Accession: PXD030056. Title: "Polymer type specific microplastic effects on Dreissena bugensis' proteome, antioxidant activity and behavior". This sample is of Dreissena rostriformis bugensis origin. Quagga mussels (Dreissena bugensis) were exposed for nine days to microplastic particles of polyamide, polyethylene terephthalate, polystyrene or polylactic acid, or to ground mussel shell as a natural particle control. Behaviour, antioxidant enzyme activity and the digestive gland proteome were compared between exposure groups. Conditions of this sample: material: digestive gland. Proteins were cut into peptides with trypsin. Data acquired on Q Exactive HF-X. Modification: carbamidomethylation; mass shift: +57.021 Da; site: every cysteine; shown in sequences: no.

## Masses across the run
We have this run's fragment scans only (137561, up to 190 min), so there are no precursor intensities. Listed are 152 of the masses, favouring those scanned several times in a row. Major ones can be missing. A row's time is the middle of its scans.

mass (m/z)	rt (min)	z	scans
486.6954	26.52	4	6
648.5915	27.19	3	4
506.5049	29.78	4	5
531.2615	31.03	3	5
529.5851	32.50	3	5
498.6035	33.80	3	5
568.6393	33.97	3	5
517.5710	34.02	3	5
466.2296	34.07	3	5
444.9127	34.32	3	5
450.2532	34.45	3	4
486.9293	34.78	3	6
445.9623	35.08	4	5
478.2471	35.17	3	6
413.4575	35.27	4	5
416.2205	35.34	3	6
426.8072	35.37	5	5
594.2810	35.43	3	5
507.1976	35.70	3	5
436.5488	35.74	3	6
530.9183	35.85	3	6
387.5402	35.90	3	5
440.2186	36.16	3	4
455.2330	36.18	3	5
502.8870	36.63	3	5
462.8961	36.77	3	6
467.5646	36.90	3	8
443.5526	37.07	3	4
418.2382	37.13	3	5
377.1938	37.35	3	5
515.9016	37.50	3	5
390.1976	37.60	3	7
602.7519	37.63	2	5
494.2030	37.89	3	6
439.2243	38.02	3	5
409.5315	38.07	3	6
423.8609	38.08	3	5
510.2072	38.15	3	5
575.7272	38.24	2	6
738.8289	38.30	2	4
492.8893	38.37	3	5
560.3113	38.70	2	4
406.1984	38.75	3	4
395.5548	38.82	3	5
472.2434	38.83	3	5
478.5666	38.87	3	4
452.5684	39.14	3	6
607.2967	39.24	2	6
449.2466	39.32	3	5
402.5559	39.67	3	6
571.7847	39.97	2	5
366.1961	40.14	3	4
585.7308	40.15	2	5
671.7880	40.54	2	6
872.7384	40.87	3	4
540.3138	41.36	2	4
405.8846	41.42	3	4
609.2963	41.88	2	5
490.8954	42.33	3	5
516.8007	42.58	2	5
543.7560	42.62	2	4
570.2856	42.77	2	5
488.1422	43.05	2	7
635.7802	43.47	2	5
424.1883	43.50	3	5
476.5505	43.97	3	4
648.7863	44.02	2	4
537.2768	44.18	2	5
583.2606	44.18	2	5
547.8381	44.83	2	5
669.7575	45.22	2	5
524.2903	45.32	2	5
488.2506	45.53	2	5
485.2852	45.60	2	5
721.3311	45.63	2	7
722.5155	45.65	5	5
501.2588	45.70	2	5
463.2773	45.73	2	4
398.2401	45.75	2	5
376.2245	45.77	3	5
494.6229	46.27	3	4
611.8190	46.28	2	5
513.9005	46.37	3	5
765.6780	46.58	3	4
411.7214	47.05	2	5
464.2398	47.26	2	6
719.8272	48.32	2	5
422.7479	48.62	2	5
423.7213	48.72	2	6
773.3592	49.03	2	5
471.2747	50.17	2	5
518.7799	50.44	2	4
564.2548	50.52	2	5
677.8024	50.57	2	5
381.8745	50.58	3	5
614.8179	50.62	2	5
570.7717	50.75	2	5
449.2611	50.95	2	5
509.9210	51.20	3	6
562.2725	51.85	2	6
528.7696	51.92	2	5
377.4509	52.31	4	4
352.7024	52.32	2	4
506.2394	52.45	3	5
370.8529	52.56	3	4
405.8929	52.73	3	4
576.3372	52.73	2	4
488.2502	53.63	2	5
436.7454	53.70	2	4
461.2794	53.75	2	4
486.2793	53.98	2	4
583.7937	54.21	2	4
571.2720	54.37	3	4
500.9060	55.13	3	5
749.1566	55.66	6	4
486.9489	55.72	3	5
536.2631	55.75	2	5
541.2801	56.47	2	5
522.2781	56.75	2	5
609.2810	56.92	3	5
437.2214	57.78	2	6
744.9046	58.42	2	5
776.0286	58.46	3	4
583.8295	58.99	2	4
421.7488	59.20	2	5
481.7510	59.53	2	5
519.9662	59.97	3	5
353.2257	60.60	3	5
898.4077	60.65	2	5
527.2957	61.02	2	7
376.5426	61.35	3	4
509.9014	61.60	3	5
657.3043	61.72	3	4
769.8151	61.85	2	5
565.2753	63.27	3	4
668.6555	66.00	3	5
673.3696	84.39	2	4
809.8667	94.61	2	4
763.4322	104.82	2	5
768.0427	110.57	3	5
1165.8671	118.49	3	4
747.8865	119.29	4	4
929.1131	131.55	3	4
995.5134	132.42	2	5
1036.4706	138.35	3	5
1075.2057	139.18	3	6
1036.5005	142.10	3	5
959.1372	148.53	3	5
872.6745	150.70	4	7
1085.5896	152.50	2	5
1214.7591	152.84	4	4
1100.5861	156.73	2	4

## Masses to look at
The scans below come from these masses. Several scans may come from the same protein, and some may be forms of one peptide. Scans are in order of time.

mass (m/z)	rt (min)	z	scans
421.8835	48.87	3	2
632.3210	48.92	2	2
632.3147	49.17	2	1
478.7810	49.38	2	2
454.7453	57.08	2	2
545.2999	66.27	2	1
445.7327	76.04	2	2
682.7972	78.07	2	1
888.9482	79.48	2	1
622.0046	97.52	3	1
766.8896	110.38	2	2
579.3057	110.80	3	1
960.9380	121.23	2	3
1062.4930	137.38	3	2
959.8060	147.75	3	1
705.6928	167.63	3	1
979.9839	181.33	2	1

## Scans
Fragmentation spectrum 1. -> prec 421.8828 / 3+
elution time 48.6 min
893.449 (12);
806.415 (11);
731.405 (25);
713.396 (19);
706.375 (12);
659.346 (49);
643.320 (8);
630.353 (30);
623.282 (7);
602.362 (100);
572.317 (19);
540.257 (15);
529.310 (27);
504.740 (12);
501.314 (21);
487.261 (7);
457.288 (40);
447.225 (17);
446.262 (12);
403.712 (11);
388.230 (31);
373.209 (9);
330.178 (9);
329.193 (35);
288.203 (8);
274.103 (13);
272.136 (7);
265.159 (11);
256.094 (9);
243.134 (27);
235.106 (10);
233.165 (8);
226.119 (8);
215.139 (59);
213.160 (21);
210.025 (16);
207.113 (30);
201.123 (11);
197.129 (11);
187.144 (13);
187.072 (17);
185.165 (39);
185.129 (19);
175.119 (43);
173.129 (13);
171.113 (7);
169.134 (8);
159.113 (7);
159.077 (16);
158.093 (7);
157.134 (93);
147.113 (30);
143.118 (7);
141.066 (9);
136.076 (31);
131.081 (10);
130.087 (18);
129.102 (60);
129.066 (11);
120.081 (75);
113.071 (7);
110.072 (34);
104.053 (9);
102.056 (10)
Call: AIADSFSDKPGR [very strong]
Source protein: Glycosyl hydrolase family 13 catalytic domain-containing protein (DPMN_099351, A0A9D4R7K3, Dreissena polymorpha)
Marked peaks: [(175.119, "y1"), (329.193, "y3"), (457.288, "y4"), (572.317, "y5"), (659.346, "y6"), (330.178, "y6++"), (806.415, "y7"), (403.712, "y7++"), (893.449, "y8"), (447.225, "y8++"), (504.740, "y9++"), (540.257, "y10++"), (185.129, "b2"), (158.093, "y1-NH3"), (157.134, "a2"), (256.094, "int(ADS-H2O)"), (274.103, "int(ADS)"), (120.081, "immonium F")]

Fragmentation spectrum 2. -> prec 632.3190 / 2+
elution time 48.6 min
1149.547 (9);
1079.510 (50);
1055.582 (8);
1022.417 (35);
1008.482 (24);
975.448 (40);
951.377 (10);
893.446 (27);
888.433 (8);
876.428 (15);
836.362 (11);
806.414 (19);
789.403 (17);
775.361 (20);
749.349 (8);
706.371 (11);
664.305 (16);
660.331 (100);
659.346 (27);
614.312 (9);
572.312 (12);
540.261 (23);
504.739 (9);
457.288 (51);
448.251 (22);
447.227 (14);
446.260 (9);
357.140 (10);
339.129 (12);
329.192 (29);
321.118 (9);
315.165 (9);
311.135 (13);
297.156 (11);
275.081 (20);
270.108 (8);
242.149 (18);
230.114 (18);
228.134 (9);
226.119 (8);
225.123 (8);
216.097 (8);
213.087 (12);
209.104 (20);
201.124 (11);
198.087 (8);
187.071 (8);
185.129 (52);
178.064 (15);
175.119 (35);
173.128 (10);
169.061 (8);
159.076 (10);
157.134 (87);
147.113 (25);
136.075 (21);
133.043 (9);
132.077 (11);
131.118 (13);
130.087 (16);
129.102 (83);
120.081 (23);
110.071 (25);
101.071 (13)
Same neutral mass as scan 1, at another charge and at about the same time. Recurring here: scan 1's y4, y5, y6, y7, y8, y8++, y9++ and y10++.
Call: AIADSFSDKPGR [very strong]
Source protein: Glycosyl hydrolase family 13 catalytic domain-containing protein (DPMN_099351, A0A9D4R7K3, Dreissena polymorpha)
Marked peaks: [(175.119, "y1"), (329.192, "y3"), (457.288, "y4"), (572.312, "y5"), (659.346, "y6"), (806.414, "y7"), (893.446, "y8"), (447.227, "y8++"), (1008.482, "y9"), (504.739, "y9++"), (1079.510, "y10"), (540.261, "y10++"), (185.129, "b2"), (876.428, "y8-NH3"), (157.134, "a2"), (120.081, "immonium F")]

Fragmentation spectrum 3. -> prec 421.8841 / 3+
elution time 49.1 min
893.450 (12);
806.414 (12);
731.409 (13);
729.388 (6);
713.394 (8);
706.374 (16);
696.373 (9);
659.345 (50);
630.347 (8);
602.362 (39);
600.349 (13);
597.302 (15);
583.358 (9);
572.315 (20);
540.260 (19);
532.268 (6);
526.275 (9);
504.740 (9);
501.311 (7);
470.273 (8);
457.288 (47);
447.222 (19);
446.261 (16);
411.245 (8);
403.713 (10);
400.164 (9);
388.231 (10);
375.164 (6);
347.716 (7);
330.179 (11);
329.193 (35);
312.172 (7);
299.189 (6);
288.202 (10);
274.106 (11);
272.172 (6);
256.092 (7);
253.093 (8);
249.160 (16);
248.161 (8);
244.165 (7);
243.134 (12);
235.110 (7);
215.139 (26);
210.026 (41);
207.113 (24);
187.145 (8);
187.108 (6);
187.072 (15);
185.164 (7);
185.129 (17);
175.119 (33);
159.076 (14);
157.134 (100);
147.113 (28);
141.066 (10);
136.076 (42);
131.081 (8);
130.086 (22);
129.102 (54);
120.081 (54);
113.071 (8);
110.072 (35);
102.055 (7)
Same precursor as scan 1. The peaks in common include scan 1's y6, y6++, y7, y7++, y8, y8++, y9++ and y10++.
Call: AIADSFSDKPGR [very strong]
Source protein: Glycosyl hydrolase family 13 catalytic domain-containing protein (DPMN_099351, A0A9D4R7K3, Dreissena polymorpha)
Marked peaks: [(175.119, "y1"), (329.193, "y3"), (457.288, "y4"), (572.315, "y5"), (659.345, "y6"), (330.179, "y6++"), (806.414, "y7"), (403.713, "y7++"), (893.450, "y8"), (447.222, "y8++"), (504.740, "y9++"), (540.260, "y10++"), (185.129, "b2"), (157.134, "a2"), (159.076, "int(AD-CO)"), (187.072, "int(AD)"), (256.092, "int(ADS-H2O)"), (274.106, "int(ADS)"), (120.081, "immonium F")]

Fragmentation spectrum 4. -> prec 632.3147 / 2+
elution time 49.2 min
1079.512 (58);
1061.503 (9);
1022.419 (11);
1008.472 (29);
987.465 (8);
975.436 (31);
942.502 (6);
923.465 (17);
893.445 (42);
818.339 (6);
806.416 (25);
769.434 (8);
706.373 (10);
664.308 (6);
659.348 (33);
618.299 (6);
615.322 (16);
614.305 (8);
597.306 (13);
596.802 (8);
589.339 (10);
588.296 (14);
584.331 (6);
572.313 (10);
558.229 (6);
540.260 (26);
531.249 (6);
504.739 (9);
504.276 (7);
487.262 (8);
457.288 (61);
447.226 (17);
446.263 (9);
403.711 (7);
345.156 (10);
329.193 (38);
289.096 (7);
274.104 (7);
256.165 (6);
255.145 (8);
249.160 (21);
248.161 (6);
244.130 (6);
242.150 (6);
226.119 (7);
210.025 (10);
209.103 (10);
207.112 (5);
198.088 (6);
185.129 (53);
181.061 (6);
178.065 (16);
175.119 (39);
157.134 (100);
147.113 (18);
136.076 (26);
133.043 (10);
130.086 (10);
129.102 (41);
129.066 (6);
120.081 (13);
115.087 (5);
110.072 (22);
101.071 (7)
Same precursor as scan 2. The peaks in common include that scan's y6, y7, y8, y8++, y9, y9++, y10 and y10++.
Call: AIADSFSDKPGR [strong]
Source protein: Glycosyl hydrolase family 13 catalytic domain-containing protein (DPMN_099351, A0A9D4R7K3, Dreissena polymorpha)
Marked peaks: [(175.119, "y1"), (329.193, "y3"), (457.288, "y4"), (572.313, "y5"), (659.348, "y6"), (806.416, "y7"), (403.711, "y7++"), (893.445, "y8"), (447.226, "y8++"), (1008.472, "y9"), (504.739, "y9++"), (1079.512, "y10"), (540.260, "y10++"), (596.802, "y11++"), (185.129, "b2"), (256.165, "b3"), (1061.503, "y10-H2O"), (531.249, "y10-H2O++"), (588.296, "y11-NH3++"), (157.134, "a2"), (244.130, "int(DK)"), (274.104, "int(ADS)"), (120.081, "immonium F")]

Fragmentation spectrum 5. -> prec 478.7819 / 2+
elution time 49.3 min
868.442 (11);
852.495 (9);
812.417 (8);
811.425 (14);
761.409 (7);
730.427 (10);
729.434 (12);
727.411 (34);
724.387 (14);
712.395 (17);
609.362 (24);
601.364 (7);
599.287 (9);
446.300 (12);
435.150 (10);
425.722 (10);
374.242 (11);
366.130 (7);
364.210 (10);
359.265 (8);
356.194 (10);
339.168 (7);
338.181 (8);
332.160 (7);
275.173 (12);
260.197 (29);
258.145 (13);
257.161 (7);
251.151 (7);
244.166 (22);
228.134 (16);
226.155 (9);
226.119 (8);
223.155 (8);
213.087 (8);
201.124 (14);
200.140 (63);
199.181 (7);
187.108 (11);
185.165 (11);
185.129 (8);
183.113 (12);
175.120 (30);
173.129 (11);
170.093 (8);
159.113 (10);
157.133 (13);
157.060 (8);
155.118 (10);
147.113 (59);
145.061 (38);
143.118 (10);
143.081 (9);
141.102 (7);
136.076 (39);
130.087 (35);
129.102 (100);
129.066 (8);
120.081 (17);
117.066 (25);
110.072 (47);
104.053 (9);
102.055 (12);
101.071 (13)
Call: NIQNIVQK [very strong]
Source protein: Iron hydrogenase small subunit domain-containing protein (DPMN_125396, A0A9D4GXF5, Dreissena polymorpha)
Marked peaks: [(147.113, "y1"), (275.173, "y2"), (374.242, "y3"), (244.166, "y4++"), (601.364, "y5"), (729.434, "y6"), (228.134, "b2"), (356.194, "b3"), (129.102, "y1-H2O"), (130.087, "y1-NH3"), (257.161, "y2-H2O"), (258.145, "y2-NH3"), (712.395, "y6-NH3"), (338.181, "b3-H2O"), (339.168, "b3-NH3"), (200.140, "a2"), (101.071, "immonium Q")]

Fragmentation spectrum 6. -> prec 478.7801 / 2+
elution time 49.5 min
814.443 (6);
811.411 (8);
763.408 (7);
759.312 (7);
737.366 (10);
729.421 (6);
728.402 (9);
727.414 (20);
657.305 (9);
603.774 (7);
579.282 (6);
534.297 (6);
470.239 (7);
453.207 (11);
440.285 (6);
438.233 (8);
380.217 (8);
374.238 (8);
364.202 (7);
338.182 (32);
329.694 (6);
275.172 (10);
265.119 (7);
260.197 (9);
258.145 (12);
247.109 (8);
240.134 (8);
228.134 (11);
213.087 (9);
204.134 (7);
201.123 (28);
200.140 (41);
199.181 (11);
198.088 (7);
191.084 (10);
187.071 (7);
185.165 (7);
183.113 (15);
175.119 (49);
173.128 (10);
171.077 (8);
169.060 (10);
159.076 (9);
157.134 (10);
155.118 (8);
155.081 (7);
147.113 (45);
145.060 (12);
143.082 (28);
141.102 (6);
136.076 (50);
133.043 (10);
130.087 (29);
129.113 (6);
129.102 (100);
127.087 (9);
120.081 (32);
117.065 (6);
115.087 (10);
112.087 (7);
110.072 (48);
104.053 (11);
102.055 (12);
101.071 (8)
Same precursor as scan 5 and at about the same time. The peaks in common include scan 5's b2, y1, y2, y3 and y6.
Call: NIQNIVQK [strong]
Source protein: Iron hydrogenase small subunit domain-containing protein (DPMN_125396, A0A9D4GXF5, Dreissena polymorpha)
Marked peaks: [(147.113, "y1"), (275.172, "y2"), (374.238, "y3"), (729.421, "y6"), (228.134, "b2"), (470.239, "b4"), (129.102, "y1-H2O"), (130.087, "y1-NH3"), (258.145, "y2-NH3"), (338.182, "b3-H2O"), (453.207, "b4-NH3"), (200.140, "a2"), (101.071, "immonium Q")]

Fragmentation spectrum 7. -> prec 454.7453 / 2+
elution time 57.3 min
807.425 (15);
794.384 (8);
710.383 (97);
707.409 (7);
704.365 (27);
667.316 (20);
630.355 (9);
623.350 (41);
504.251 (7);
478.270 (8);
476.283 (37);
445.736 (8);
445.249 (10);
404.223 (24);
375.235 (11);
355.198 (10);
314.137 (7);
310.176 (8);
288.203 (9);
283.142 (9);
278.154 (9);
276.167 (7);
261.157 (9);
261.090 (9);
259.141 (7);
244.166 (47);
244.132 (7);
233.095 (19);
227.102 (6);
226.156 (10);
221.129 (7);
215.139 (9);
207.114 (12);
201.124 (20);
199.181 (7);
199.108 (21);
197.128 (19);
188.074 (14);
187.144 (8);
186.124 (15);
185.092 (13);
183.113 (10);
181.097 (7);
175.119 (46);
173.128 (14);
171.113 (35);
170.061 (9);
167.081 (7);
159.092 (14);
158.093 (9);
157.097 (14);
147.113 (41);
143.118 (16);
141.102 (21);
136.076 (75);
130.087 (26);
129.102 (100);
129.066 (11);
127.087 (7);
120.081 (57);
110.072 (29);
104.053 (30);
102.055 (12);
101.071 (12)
Call: TPSFTVTR [very strong]
Source protein: D-isomer specific 2-hydroxyacid dehydrogenase NAD-binding domain-containing protein (DPMN_179225, A0A9D4ECE6, Dreissena polymorpha)
Marked peaks: [(175.119, "y1"), (276.167, "y2"), (375.235, "y3"), (476.283, "y4"), (623.350, "y5"), (710.383, "y6"), (404.223, "y7++"), (199.108, "b2"), (158.093, "y1-NH3"), (259.141, "y2-NH3"), (181.097, "b2-H2O"), (171.113, "a2"), (445.736, "parent-H2O++"), (120.081, "immonium F")]

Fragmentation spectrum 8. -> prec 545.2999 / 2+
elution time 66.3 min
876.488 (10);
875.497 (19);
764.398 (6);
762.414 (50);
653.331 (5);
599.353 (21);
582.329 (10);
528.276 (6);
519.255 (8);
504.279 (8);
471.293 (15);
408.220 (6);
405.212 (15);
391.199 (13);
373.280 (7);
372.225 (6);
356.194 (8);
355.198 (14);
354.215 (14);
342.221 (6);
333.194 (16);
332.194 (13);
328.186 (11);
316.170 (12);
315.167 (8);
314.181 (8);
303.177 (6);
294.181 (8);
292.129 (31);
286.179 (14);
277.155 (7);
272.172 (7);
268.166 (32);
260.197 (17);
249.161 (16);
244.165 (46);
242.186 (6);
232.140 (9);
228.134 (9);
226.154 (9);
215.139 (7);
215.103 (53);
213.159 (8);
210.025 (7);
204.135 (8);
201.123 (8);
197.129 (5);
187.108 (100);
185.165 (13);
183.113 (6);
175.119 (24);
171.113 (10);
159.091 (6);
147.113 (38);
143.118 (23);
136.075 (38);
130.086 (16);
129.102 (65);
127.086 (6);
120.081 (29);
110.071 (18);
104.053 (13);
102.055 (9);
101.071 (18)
Call: DVIYQVQPK [very strong]
Source protein: Glycosyl hydrolase family 13 catalytic domain-containing protein (DPMN_099351, A0A9D4R7K3, Dreissena polymorpha)
Marked peaks: [(147.113, "y1"), (244.165, "y2"), (372.225, "y3"), (471.293, "y4"), (599.353, "y5"), (762.414, "y6"), (875.497, "y7"), (215.103, "b2"), (328.186, "b3"), (129.102, "y1-H2O"), (130.086, "y1-NH3"), (226.154, "y2-H2O"), (354.215, "y3-H2O"), (355.198, "y3-NH3"), (582.329, "y5-NH3"), (187.108, "a2"), (185.165, "int(VI-CO)"), (213.159, "int(VI)"), (228.134, "int(QV)"), (249.161, "int(IY-CO)"), (277.155, "int(IY)"), (292.129, "int(YQ)"), (356.194, "int(QVQ)"), (391.199, "int(YQV)"), (405.212, "int(IYQ)"), (504.279, "int(VIYQ)"), (519.255, "int(YQVQ)"), (101.071, "immonium Q"), (136.075, "immonium Y")]

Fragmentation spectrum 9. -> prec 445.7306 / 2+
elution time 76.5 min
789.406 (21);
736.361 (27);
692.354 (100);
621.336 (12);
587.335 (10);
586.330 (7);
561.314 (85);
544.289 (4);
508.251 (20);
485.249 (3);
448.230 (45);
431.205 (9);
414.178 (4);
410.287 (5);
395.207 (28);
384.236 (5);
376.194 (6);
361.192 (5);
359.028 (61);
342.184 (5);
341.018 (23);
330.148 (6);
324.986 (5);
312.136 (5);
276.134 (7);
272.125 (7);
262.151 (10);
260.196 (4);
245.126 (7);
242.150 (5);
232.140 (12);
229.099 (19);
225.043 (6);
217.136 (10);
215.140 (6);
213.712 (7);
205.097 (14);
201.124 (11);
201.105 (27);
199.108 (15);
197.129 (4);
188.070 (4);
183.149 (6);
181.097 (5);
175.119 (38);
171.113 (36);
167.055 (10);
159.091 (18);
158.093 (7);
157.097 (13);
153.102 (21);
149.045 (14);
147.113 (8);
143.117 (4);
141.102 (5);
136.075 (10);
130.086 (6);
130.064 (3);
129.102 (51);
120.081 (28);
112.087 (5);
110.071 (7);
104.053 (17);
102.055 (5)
Call: TPMLWSR [very strong]
Source protein: Glycosyl hydrolase family 13 catalytic domain-containing protein (DPMN_099351, A0A9D4R7K3, Dreissena polymorpha)
Marked peaks: [(175.119, "y1"), (262.151, "y2"), (448.230, "y3"), (561.314, "y4"), (692.354, "y5"), (789.406, "y6"), (395.207, "y6++"), (199.108, "b2"), (330.148, "b3"), (158.093, "y1-NH3"), (245.126, "y2-NH3"), (431.205, "y3-NH3"), (544.289, "y4-NH3"), (181.097, "b2-H2O"), (312.136, "b3-H2O"), (171.113, "a2"), (201.105, "int(PM-CO)"), (229.099, "int(PM)"), (342.184, "int(PML)"), (104.053, "immonium M"), (112.087, "immonium R-NH3"), (159.091, "immonium W")]

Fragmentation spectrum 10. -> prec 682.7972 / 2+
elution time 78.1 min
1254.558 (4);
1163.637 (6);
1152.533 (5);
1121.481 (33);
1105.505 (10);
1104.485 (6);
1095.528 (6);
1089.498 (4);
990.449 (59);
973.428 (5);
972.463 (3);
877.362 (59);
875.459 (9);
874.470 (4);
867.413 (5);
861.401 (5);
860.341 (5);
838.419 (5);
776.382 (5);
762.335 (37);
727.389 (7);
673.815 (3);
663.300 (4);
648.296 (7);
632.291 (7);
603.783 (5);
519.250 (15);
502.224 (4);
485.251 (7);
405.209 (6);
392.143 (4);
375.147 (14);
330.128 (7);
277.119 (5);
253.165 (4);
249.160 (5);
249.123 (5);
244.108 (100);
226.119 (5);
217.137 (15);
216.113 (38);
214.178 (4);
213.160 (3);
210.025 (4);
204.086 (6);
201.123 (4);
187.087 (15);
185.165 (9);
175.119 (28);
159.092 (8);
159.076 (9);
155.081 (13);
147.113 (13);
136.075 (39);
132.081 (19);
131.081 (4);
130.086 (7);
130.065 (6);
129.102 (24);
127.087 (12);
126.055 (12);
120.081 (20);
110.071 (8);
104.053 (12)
Call: GWMLDNENTER [very strong]
Source protein: Glycosyl hydrolase family 13 catalytic domain-containing protein (DPMN_099351, A0A9D4R7K3, Dreissena polymorpha)
Marked peaks: [(175.119, "y1"), (405.209, "y3"), (519.250, "y4"), (648.296, "y5"), (762.335, "y6"), (877.362, "y7"), (990.449, "y8"), (1121.481, "y9"), (244.108, "b2"), (375.147, "b3"), (502.224, "y4-NH3"), (860.341, "y7-NH3"), (973.428, "y8-NH3"), (216.113, "a2"), (104.053, "immonium M"), (159.092, "immonium W")]

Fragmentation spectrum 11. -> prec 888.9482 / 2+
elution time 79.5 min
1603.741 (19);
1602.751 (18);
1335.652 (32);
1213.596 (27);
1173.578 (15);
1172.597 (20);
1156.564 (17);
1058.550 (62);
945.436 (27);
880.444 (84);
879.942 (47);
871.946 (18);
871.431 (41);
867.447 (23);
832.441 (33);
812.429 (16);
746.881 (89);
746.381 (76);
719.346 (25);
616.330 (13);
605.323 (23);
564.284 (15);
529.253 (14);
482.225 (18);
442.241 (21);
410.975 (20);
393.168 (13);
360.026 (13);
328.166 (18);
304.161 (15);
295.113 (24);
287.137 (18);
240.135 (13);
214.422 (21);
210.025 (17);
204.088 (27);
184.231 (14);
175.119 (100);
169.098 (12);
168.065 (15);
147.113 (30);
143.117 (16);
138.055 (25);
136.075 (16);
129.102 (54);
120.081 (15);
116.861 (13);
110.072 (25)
Call: GIDRYNPENLSTLER [very strong]
Source protein: Eukaryotic translation initiation factor 3 subunit K (DPMN_090317, A0A9D4QY44, Dreissena polymorpha)
Marked peaks: [(175.119, "y1"), (304.161, "y2"), (605.323, "y5"), (832.441, "y7"), (1058.550, "y9"), (1172.597, "y10"), (1335.652, "y11"), (746.381, "y12++"), (442.241, "b4"), (719.346, "b6"), (945.436, "b8"), (1602.751, "b14"), (287.137, "y2-NH3"), (143.117, "a2"), (879.942, "parent-H2O++"), (880.444, "parent-NH3++"), (136.075, "immonium Y"), (746.881, "y12++ M+1"), (1603.741, "b14 M+1")]

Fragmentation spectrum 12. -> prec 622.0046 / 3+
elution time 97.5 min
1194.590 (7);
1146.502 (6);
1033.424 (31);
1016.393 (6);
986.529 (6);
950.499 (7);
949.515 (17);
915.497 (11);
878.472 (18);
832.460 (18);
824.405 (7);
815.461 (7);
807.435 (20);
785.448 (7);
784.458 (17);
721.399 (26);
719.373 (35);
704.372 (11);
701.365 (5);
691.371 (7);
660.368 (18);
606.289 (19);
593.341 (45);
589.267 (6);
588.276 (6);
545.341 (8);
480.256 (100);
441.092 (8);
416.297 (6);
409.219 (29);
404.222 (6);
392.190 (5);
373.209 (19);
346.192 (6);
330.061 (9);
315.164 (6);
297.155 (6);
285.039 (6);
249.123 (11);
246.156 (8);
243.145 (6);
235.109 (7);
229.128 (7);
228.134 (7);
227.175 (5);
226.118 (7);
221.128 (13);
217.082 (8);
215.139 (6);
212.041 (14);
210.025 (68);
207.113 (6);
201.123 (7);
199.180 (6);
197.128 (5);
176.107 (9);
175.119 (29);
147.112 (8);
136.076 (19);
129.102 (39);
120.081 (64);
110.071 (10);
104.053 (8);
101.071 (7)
Call: unknown

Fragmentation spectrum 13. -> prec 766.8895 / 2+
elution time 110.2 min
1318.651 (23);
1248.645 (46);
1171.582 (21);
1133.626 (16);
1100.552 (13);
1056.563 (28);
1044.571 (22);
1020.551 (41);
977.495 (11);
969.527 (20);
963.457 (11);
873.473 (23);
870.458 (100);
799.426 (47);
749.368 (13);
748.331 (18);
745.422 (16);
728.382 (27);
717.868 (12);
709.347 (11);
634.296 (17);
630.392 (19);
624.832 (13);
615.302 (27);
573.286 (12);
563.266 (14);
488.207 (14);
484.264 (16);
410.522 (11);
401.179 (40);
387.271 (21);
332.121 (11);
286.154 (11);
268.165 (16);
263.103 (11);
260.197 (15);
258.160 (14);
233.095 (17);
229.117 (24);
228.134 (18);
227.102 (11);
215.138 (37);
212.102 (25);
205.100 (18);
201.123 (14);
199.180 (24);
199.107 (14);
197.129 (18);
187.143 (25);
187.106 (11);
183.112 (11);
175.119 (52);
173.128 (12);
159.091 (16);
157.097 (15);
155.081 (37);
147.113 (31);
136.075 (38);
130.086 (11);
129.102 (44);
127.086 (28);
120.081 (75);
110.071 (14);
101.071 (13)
Call: ITFDSVAAIMATHR [strong]
Source protein: Eukaryotic translation initiation factor 3 subunit K (DPMN_090317, A0A9D4QY44, Dreissena polymorpha)
Marked peaks: [(175.119, "y1"), (484.264, "y4"), (615.302, "y5"), (728.382, "y6"), (799.426, "y7"), (870.458, "y8"), (969.527, "y9"), (1056.563, "y10"), (1171.582, "y11"), (1318.651, "y12"), (215.138, "b2"), (197.129, "b2-H2O"), (187.143, "a2"), (110.071, "immonium H"), (120.081, "immonium F")]

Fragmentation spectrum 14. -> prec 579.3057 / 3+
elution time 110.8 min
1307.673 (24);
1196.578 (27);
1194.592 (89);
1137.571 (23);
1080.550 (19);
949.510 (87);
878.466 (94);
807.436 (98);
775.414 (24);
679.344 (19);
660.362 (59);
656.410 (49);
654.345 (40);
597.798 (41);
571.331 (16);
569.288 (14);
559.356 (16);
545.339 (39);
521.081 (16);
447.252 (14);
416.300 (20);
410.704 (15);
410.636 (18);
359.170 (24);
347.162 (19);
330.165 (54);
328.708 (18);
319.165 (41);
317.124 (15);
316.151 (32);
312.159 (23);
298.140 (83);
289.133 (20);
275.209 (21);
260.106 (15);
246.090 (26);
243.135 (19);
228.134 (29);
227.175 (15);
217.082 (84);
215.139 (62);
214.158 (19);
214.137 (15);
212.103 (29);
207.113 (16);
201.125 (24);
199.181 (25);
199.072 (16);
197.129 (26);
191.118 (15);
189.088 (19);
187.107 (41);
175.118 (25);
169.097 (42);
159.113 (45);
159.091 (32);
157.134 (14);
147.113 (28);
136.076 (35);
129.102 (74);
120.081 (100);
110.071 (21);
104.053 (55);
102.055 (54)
Call: unidentified

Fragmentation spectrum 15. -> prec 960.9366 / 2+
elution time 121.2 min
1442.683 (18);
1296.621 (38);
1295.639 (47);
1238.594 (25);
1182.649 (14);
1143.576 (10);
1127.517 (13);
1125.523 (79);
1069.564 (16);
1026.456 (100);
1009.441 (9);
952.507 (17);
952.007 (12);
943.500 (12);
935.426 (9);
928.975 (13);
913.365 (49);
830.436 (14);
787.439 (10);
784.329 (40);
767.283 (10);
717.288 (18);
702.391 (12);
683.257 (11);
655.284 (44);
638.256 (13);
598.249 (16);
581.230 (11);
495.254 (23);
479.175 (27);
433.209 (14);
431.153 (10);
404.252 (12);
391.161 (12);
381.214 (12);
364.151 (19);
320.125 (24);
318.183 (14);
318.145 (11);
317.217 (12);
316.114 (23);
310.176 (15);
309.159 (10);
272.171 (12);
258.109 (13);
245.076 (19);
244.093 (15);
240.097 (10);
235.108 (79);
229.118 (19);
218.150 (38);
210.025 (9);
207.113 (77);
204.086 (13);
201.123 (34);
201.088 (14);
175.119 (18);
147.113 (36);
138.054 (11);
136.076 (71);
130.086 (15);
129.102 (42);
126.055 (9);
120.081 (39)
Call: YAEDFGLVLEECNAYK [moderate]
Marked peaks: [(147.113, "y1"), (310.176, "y2"), (381.214, "y3"), (495.254, "y4"), (655.284, "y5"), (784.329, "y6"), (913.365, "y7"), (1026.456, "y8"), (1125.523, "y9"), (1238.594, "y10"), (1295.639, "y11"), (1442.683, "y12"), (235.108, "b2"), (364.151, "b3"), (479.175, "b4"), (683.257, "b6"), (129.102, "y1-H2O"), (130.086, "y1-NH3"), (638.256, "y5-NH3"), (1009.441, "y8-NH3"), (207.113, "a2"), (201.088, "int(AE)"), (245.076, "int(ED)"), (316.114, "int(AED)"), (318.183, "int(FGL)"), (320.125, "int(DFG)"), (433.209, "int(DFGL)"), (120.081, "immonium F"), (136.076, "immonium Y")]

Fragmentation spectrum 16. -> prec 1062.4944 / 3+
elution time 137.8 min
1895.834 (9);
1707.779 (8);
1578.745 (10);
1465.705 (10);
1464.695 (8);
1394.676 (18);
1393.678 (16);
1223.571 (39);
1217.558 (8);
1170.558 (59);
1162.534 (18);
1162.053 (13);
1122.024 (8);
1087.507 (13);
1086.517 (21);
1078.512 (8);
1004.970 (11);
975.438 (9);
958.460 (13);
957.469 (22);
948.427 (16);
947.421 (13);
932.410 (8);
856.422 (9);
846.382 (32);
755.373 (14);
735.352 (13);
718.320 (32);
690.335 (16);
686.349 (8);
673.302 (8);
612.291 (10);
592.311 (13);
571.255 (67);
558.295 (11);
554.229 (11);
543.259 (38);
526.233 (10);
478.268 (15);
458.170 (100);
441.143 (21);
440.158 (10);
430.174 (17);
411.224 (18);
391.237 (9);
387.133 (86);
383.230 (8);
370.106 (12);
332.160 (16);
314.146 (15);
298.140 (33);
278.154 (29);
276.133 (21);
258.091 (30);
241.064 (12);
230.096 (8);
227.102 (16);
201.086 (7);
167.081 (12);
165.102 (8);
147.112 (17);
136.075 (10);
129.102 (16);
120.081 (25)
Call: no reliable match

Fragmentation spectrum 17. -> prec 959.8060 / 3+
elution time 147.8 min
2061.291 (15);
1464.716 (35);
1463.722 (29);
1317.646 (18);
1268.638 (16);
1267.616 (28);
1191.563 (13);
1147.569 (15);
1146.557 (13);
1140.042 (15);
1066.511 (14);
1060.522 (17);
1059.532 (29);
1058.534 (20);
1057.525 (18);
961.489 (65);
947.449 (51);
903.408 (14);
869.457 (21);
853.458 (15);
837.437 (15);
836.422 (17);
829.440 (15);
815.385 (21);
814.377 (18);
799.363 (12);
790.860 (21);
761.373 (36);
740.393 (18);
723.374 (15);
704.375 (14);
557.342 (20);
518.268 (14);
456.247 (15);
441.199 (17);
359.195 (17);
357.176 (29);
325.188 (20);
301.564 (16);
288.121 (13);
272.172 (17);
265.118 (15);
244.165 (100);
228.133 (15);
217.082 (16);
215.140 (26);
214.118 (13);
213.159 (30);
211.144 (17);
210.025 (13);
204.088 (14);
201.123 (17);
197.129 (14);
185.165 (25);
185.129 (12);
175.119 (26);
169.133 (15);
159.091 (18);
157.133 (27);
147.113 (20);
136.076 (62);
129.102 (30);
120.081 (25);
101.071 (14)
Call: unassigned

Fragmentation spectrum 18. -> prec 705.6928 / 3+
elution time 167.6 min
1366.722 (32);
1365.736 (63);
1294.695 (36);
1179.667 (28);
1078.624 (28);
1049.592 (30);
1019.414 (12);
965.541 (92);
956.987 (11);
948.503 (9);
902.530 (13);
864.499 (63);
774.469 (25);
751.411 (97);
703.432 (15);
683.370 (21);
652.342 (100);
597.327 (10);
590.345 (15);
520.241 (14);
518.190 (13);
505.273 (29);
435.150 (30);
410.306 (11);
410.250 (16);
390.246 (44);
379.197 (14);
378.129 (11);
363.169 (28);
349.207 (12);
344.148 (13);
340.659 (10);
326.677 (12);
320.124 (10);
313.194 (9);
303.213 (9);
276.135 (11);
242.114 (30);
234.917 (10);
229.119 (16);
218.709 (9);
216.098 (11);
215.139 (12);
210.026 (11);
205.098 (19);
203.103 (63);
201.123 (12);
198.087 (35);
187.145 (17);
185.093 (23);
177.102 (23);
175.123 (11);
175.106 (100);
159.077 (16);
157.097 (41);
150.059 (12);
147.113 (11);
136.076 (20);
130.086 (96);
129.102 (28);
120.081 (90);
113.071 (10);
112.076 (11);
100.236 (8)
Call: TTGFDDIADTLTLVFDSKR [very strong]
Source protein: Glycosyl hydrolase family 13 catalytic domain-containing protein (DPMN_099351, A0A9D4R7K3, Dreissena polymorpha)
Marked peaks: [(303.213, "y2"), (390.246, "y3"), (505.273, "y4"), (652.342, "y5"), (326.677, "y5++"), (751.411, "y6"), (864.499, "y7"), (965.541, "y8"), (1078.624, "y9"), (1179.667, "y10"), (590.345, "y10++"), (1294.695, "y11"), (1365.736, "y12"), (683.370, "y12++"), (956.987, "y17++"), (203.103, "b2"), (948.503, "y8-NH3"), (185.093, "b2-H2O"), (242.114, "b3-H2O"), (175.106, "a2"), (159.077, "int(TG)"), (177.102, "int(GF-CO)"), (187.145, "int(TL-CO)"), (201.123, "int(DI-CO)"), (205.098, "int(GF)"), (215.139, "int(TL)"), (229.119, "int(DI)"), (320.124, "int(GFD)"), (378.129, "int(FDD)"), (435.150, "int(GFDD)"), (120.081, "immonium F")]

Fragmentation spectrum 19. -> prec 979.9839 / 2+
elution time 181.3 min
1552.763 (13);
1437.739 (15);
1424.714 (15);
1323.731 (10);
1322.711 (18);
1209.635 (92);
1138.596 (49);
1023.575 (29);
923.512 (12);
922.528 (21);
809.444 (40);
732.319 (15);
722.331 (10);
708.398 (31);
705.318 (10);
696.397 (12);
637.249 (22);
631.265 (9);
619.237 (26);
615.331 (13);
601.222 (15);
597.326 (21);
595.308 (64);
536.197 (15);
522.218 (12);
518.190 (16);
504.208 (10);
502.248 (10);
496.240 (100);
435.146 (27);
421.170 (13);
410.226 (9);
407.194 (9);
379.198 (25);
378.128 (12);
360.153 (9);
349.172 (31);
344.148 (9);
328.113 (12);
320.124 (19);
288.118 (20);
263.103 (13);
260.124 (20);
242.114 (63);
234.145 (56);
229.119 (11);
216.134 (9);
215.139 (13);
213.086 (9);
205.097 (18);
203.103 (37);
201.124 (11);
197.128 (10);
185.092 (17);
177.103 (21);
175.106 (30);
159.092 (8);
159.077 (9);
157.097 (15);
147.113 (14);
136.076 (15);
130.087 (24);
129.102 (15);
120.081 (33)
Relative to scan 18, this peptide measures about 156.10 Da lighter. Recurring here: scan 18's b2. Shifted by that mass: scan 18's y2 to 147.113 (y1 here), y3 to 234.145 (y2 here), y4 to 349.172 (y3 here), y5 to 496.240 (y4 here), y6 to 595.308 (y5 here).
Call: TTGFDDIADTLTLVFDSK [very strong]
Source protein: Glycosyl hydrolase family 13 catalytic domain-containing protein (DPMN_099351, A0A9D4R7K3, Dreissena polymorpha)
Marked peaks: [(147.113, "y1"), (234.145, "y2"), (349.172, "y3"), (496.240, "y4"), (595.308, "y5"), (708.398, "y6"), (809.444, "y7"), (922.528, "y8"), (1023.575, "y9"), (1138.596, "y10"), (1209.635, "y11"), (1322.711, "y12"), (1437.739, "y13"), (1552.763, "y14"), (203.103, "b2"), (260.124, "b3"), (407.194, "b4"), (522.218, "b5"), (637.249, "b6"), (129.102, "y1-H2O"), (130.087, "y1-NH3"), (216.134, "y2-H2O"), (185.092, "b2-H2O"), (242.114, "b3-H2O"), (504.208, "b5-H2O"), (619.237, "b6-H2O"), (732.319, "b7-H2O"), (175.106, "a2"), (379.198, "a4"), (159.077, "int(TG)"), (177.103, "int(GF-CO)"), (197.128, "int(TL-H2O)"), (201.124, "int(DI-CO)"), (205.097, "int(GF)"), (215.139, "int(TL)"), (229.119, "int(DI)"), (263.103, "int(FD)"), (288.118, "int(ADT)"), (320.124, "int(GFD)"), (344.148, "int(DDI)"), (378.128, "int(FDD)"), (421.170, "int(TGFD)"), (120.081, "immonium F")]

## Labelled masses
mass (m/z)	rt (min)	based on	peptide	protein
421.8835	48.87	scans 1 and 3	AIADSFSDKPGR	Glycosyl hydrolase family 13 catalytic domain-containing protein (A0A9D4R7K3)
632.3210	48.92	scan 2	AIADSFSDKPGR	Glycosyl hydrolase family 13 catalytic domain-containing protein (A0A9D4R7K3)
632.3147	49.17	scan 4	AIADSFSDKPGR	Glycosyl hydrolase family 13 catalytic domain-containing protein (A0A9D4R7K3)
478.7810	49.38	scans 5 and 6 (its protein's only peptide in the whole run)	NIQNIVQK	Iron hydrogenase small subunit domain-containing protein (A0A9D4GXF5) (rests on one peptide)
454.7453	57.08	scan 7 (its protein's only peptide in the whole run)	TPSFTVTR	D-isomer specific 2-hydroxyacid dehydrogenase NAD-binding domain-containing protein (A0A9D4ECE6) (rests on one peptide)
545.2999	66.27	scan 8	DVIYQVQPK	Glycosyl hydrolase family 13 catalytic domain-containing protein (A0A9D4R7K3)
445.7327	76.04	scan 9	TPMLWSR	Glycosyl hydrolase family 13 catalytic domain-containing protein (A0A9D4R7K3)
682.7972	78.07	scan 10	GWMLDNENTER	Glycosyl hydrolase family 13 catalytic domain-containing protein (A0A9D4R7K3)
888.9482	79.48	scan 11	GIDRYNPENLSTLER	Eukaryotic translation initiation factor 3 subunit K (A0A9D4QY44)
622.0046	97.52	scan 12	not assigned	-
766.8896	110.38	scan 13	ITFDSVAAIMATHR	Eukaryotic translation initiation factor 3 subunit K (A0A9D4QY44)
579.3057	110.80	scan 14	not assigned	-
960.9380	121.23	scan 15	YAEDFGLVLEECNAYK (uncertain)	-
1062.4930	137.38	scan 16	not assigned	-
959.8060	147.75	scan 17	not assigned	-
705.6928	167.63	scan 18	TTGFDDIADTLTLVFDSKR	Glycosyl hydrolase family 13 catalytic domain-containing protein (A0A9D4R7K3)
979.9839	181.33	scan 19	TTGFDDIADTLTLVFDSK	Glycosyl hydrolase family 13 catalytic domain-containing protein (A0A9D4R7K3)

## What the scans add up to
- Scans 1, 2, 3, 4, 8, 9, 10, 18 and 19: 6 peptides of Glycosyl hydrolase family 13 catalytic domain-containing protein (DPMN_099351, A0A9D4R7K3, Dreissena polymorpha). These scans cover residues 112-120, 346-357, 416-426, 482-488 and 579-597 of its 624 residues.
- Scans 11 and 13: 2 peptides of Eukaryotic translation initiation factor 3 subunit K (DPMN_090317, A0A9D4QY44, Dreissena polymorpha). These scans cover residues 15-29 and 203-216 of its 216 residues.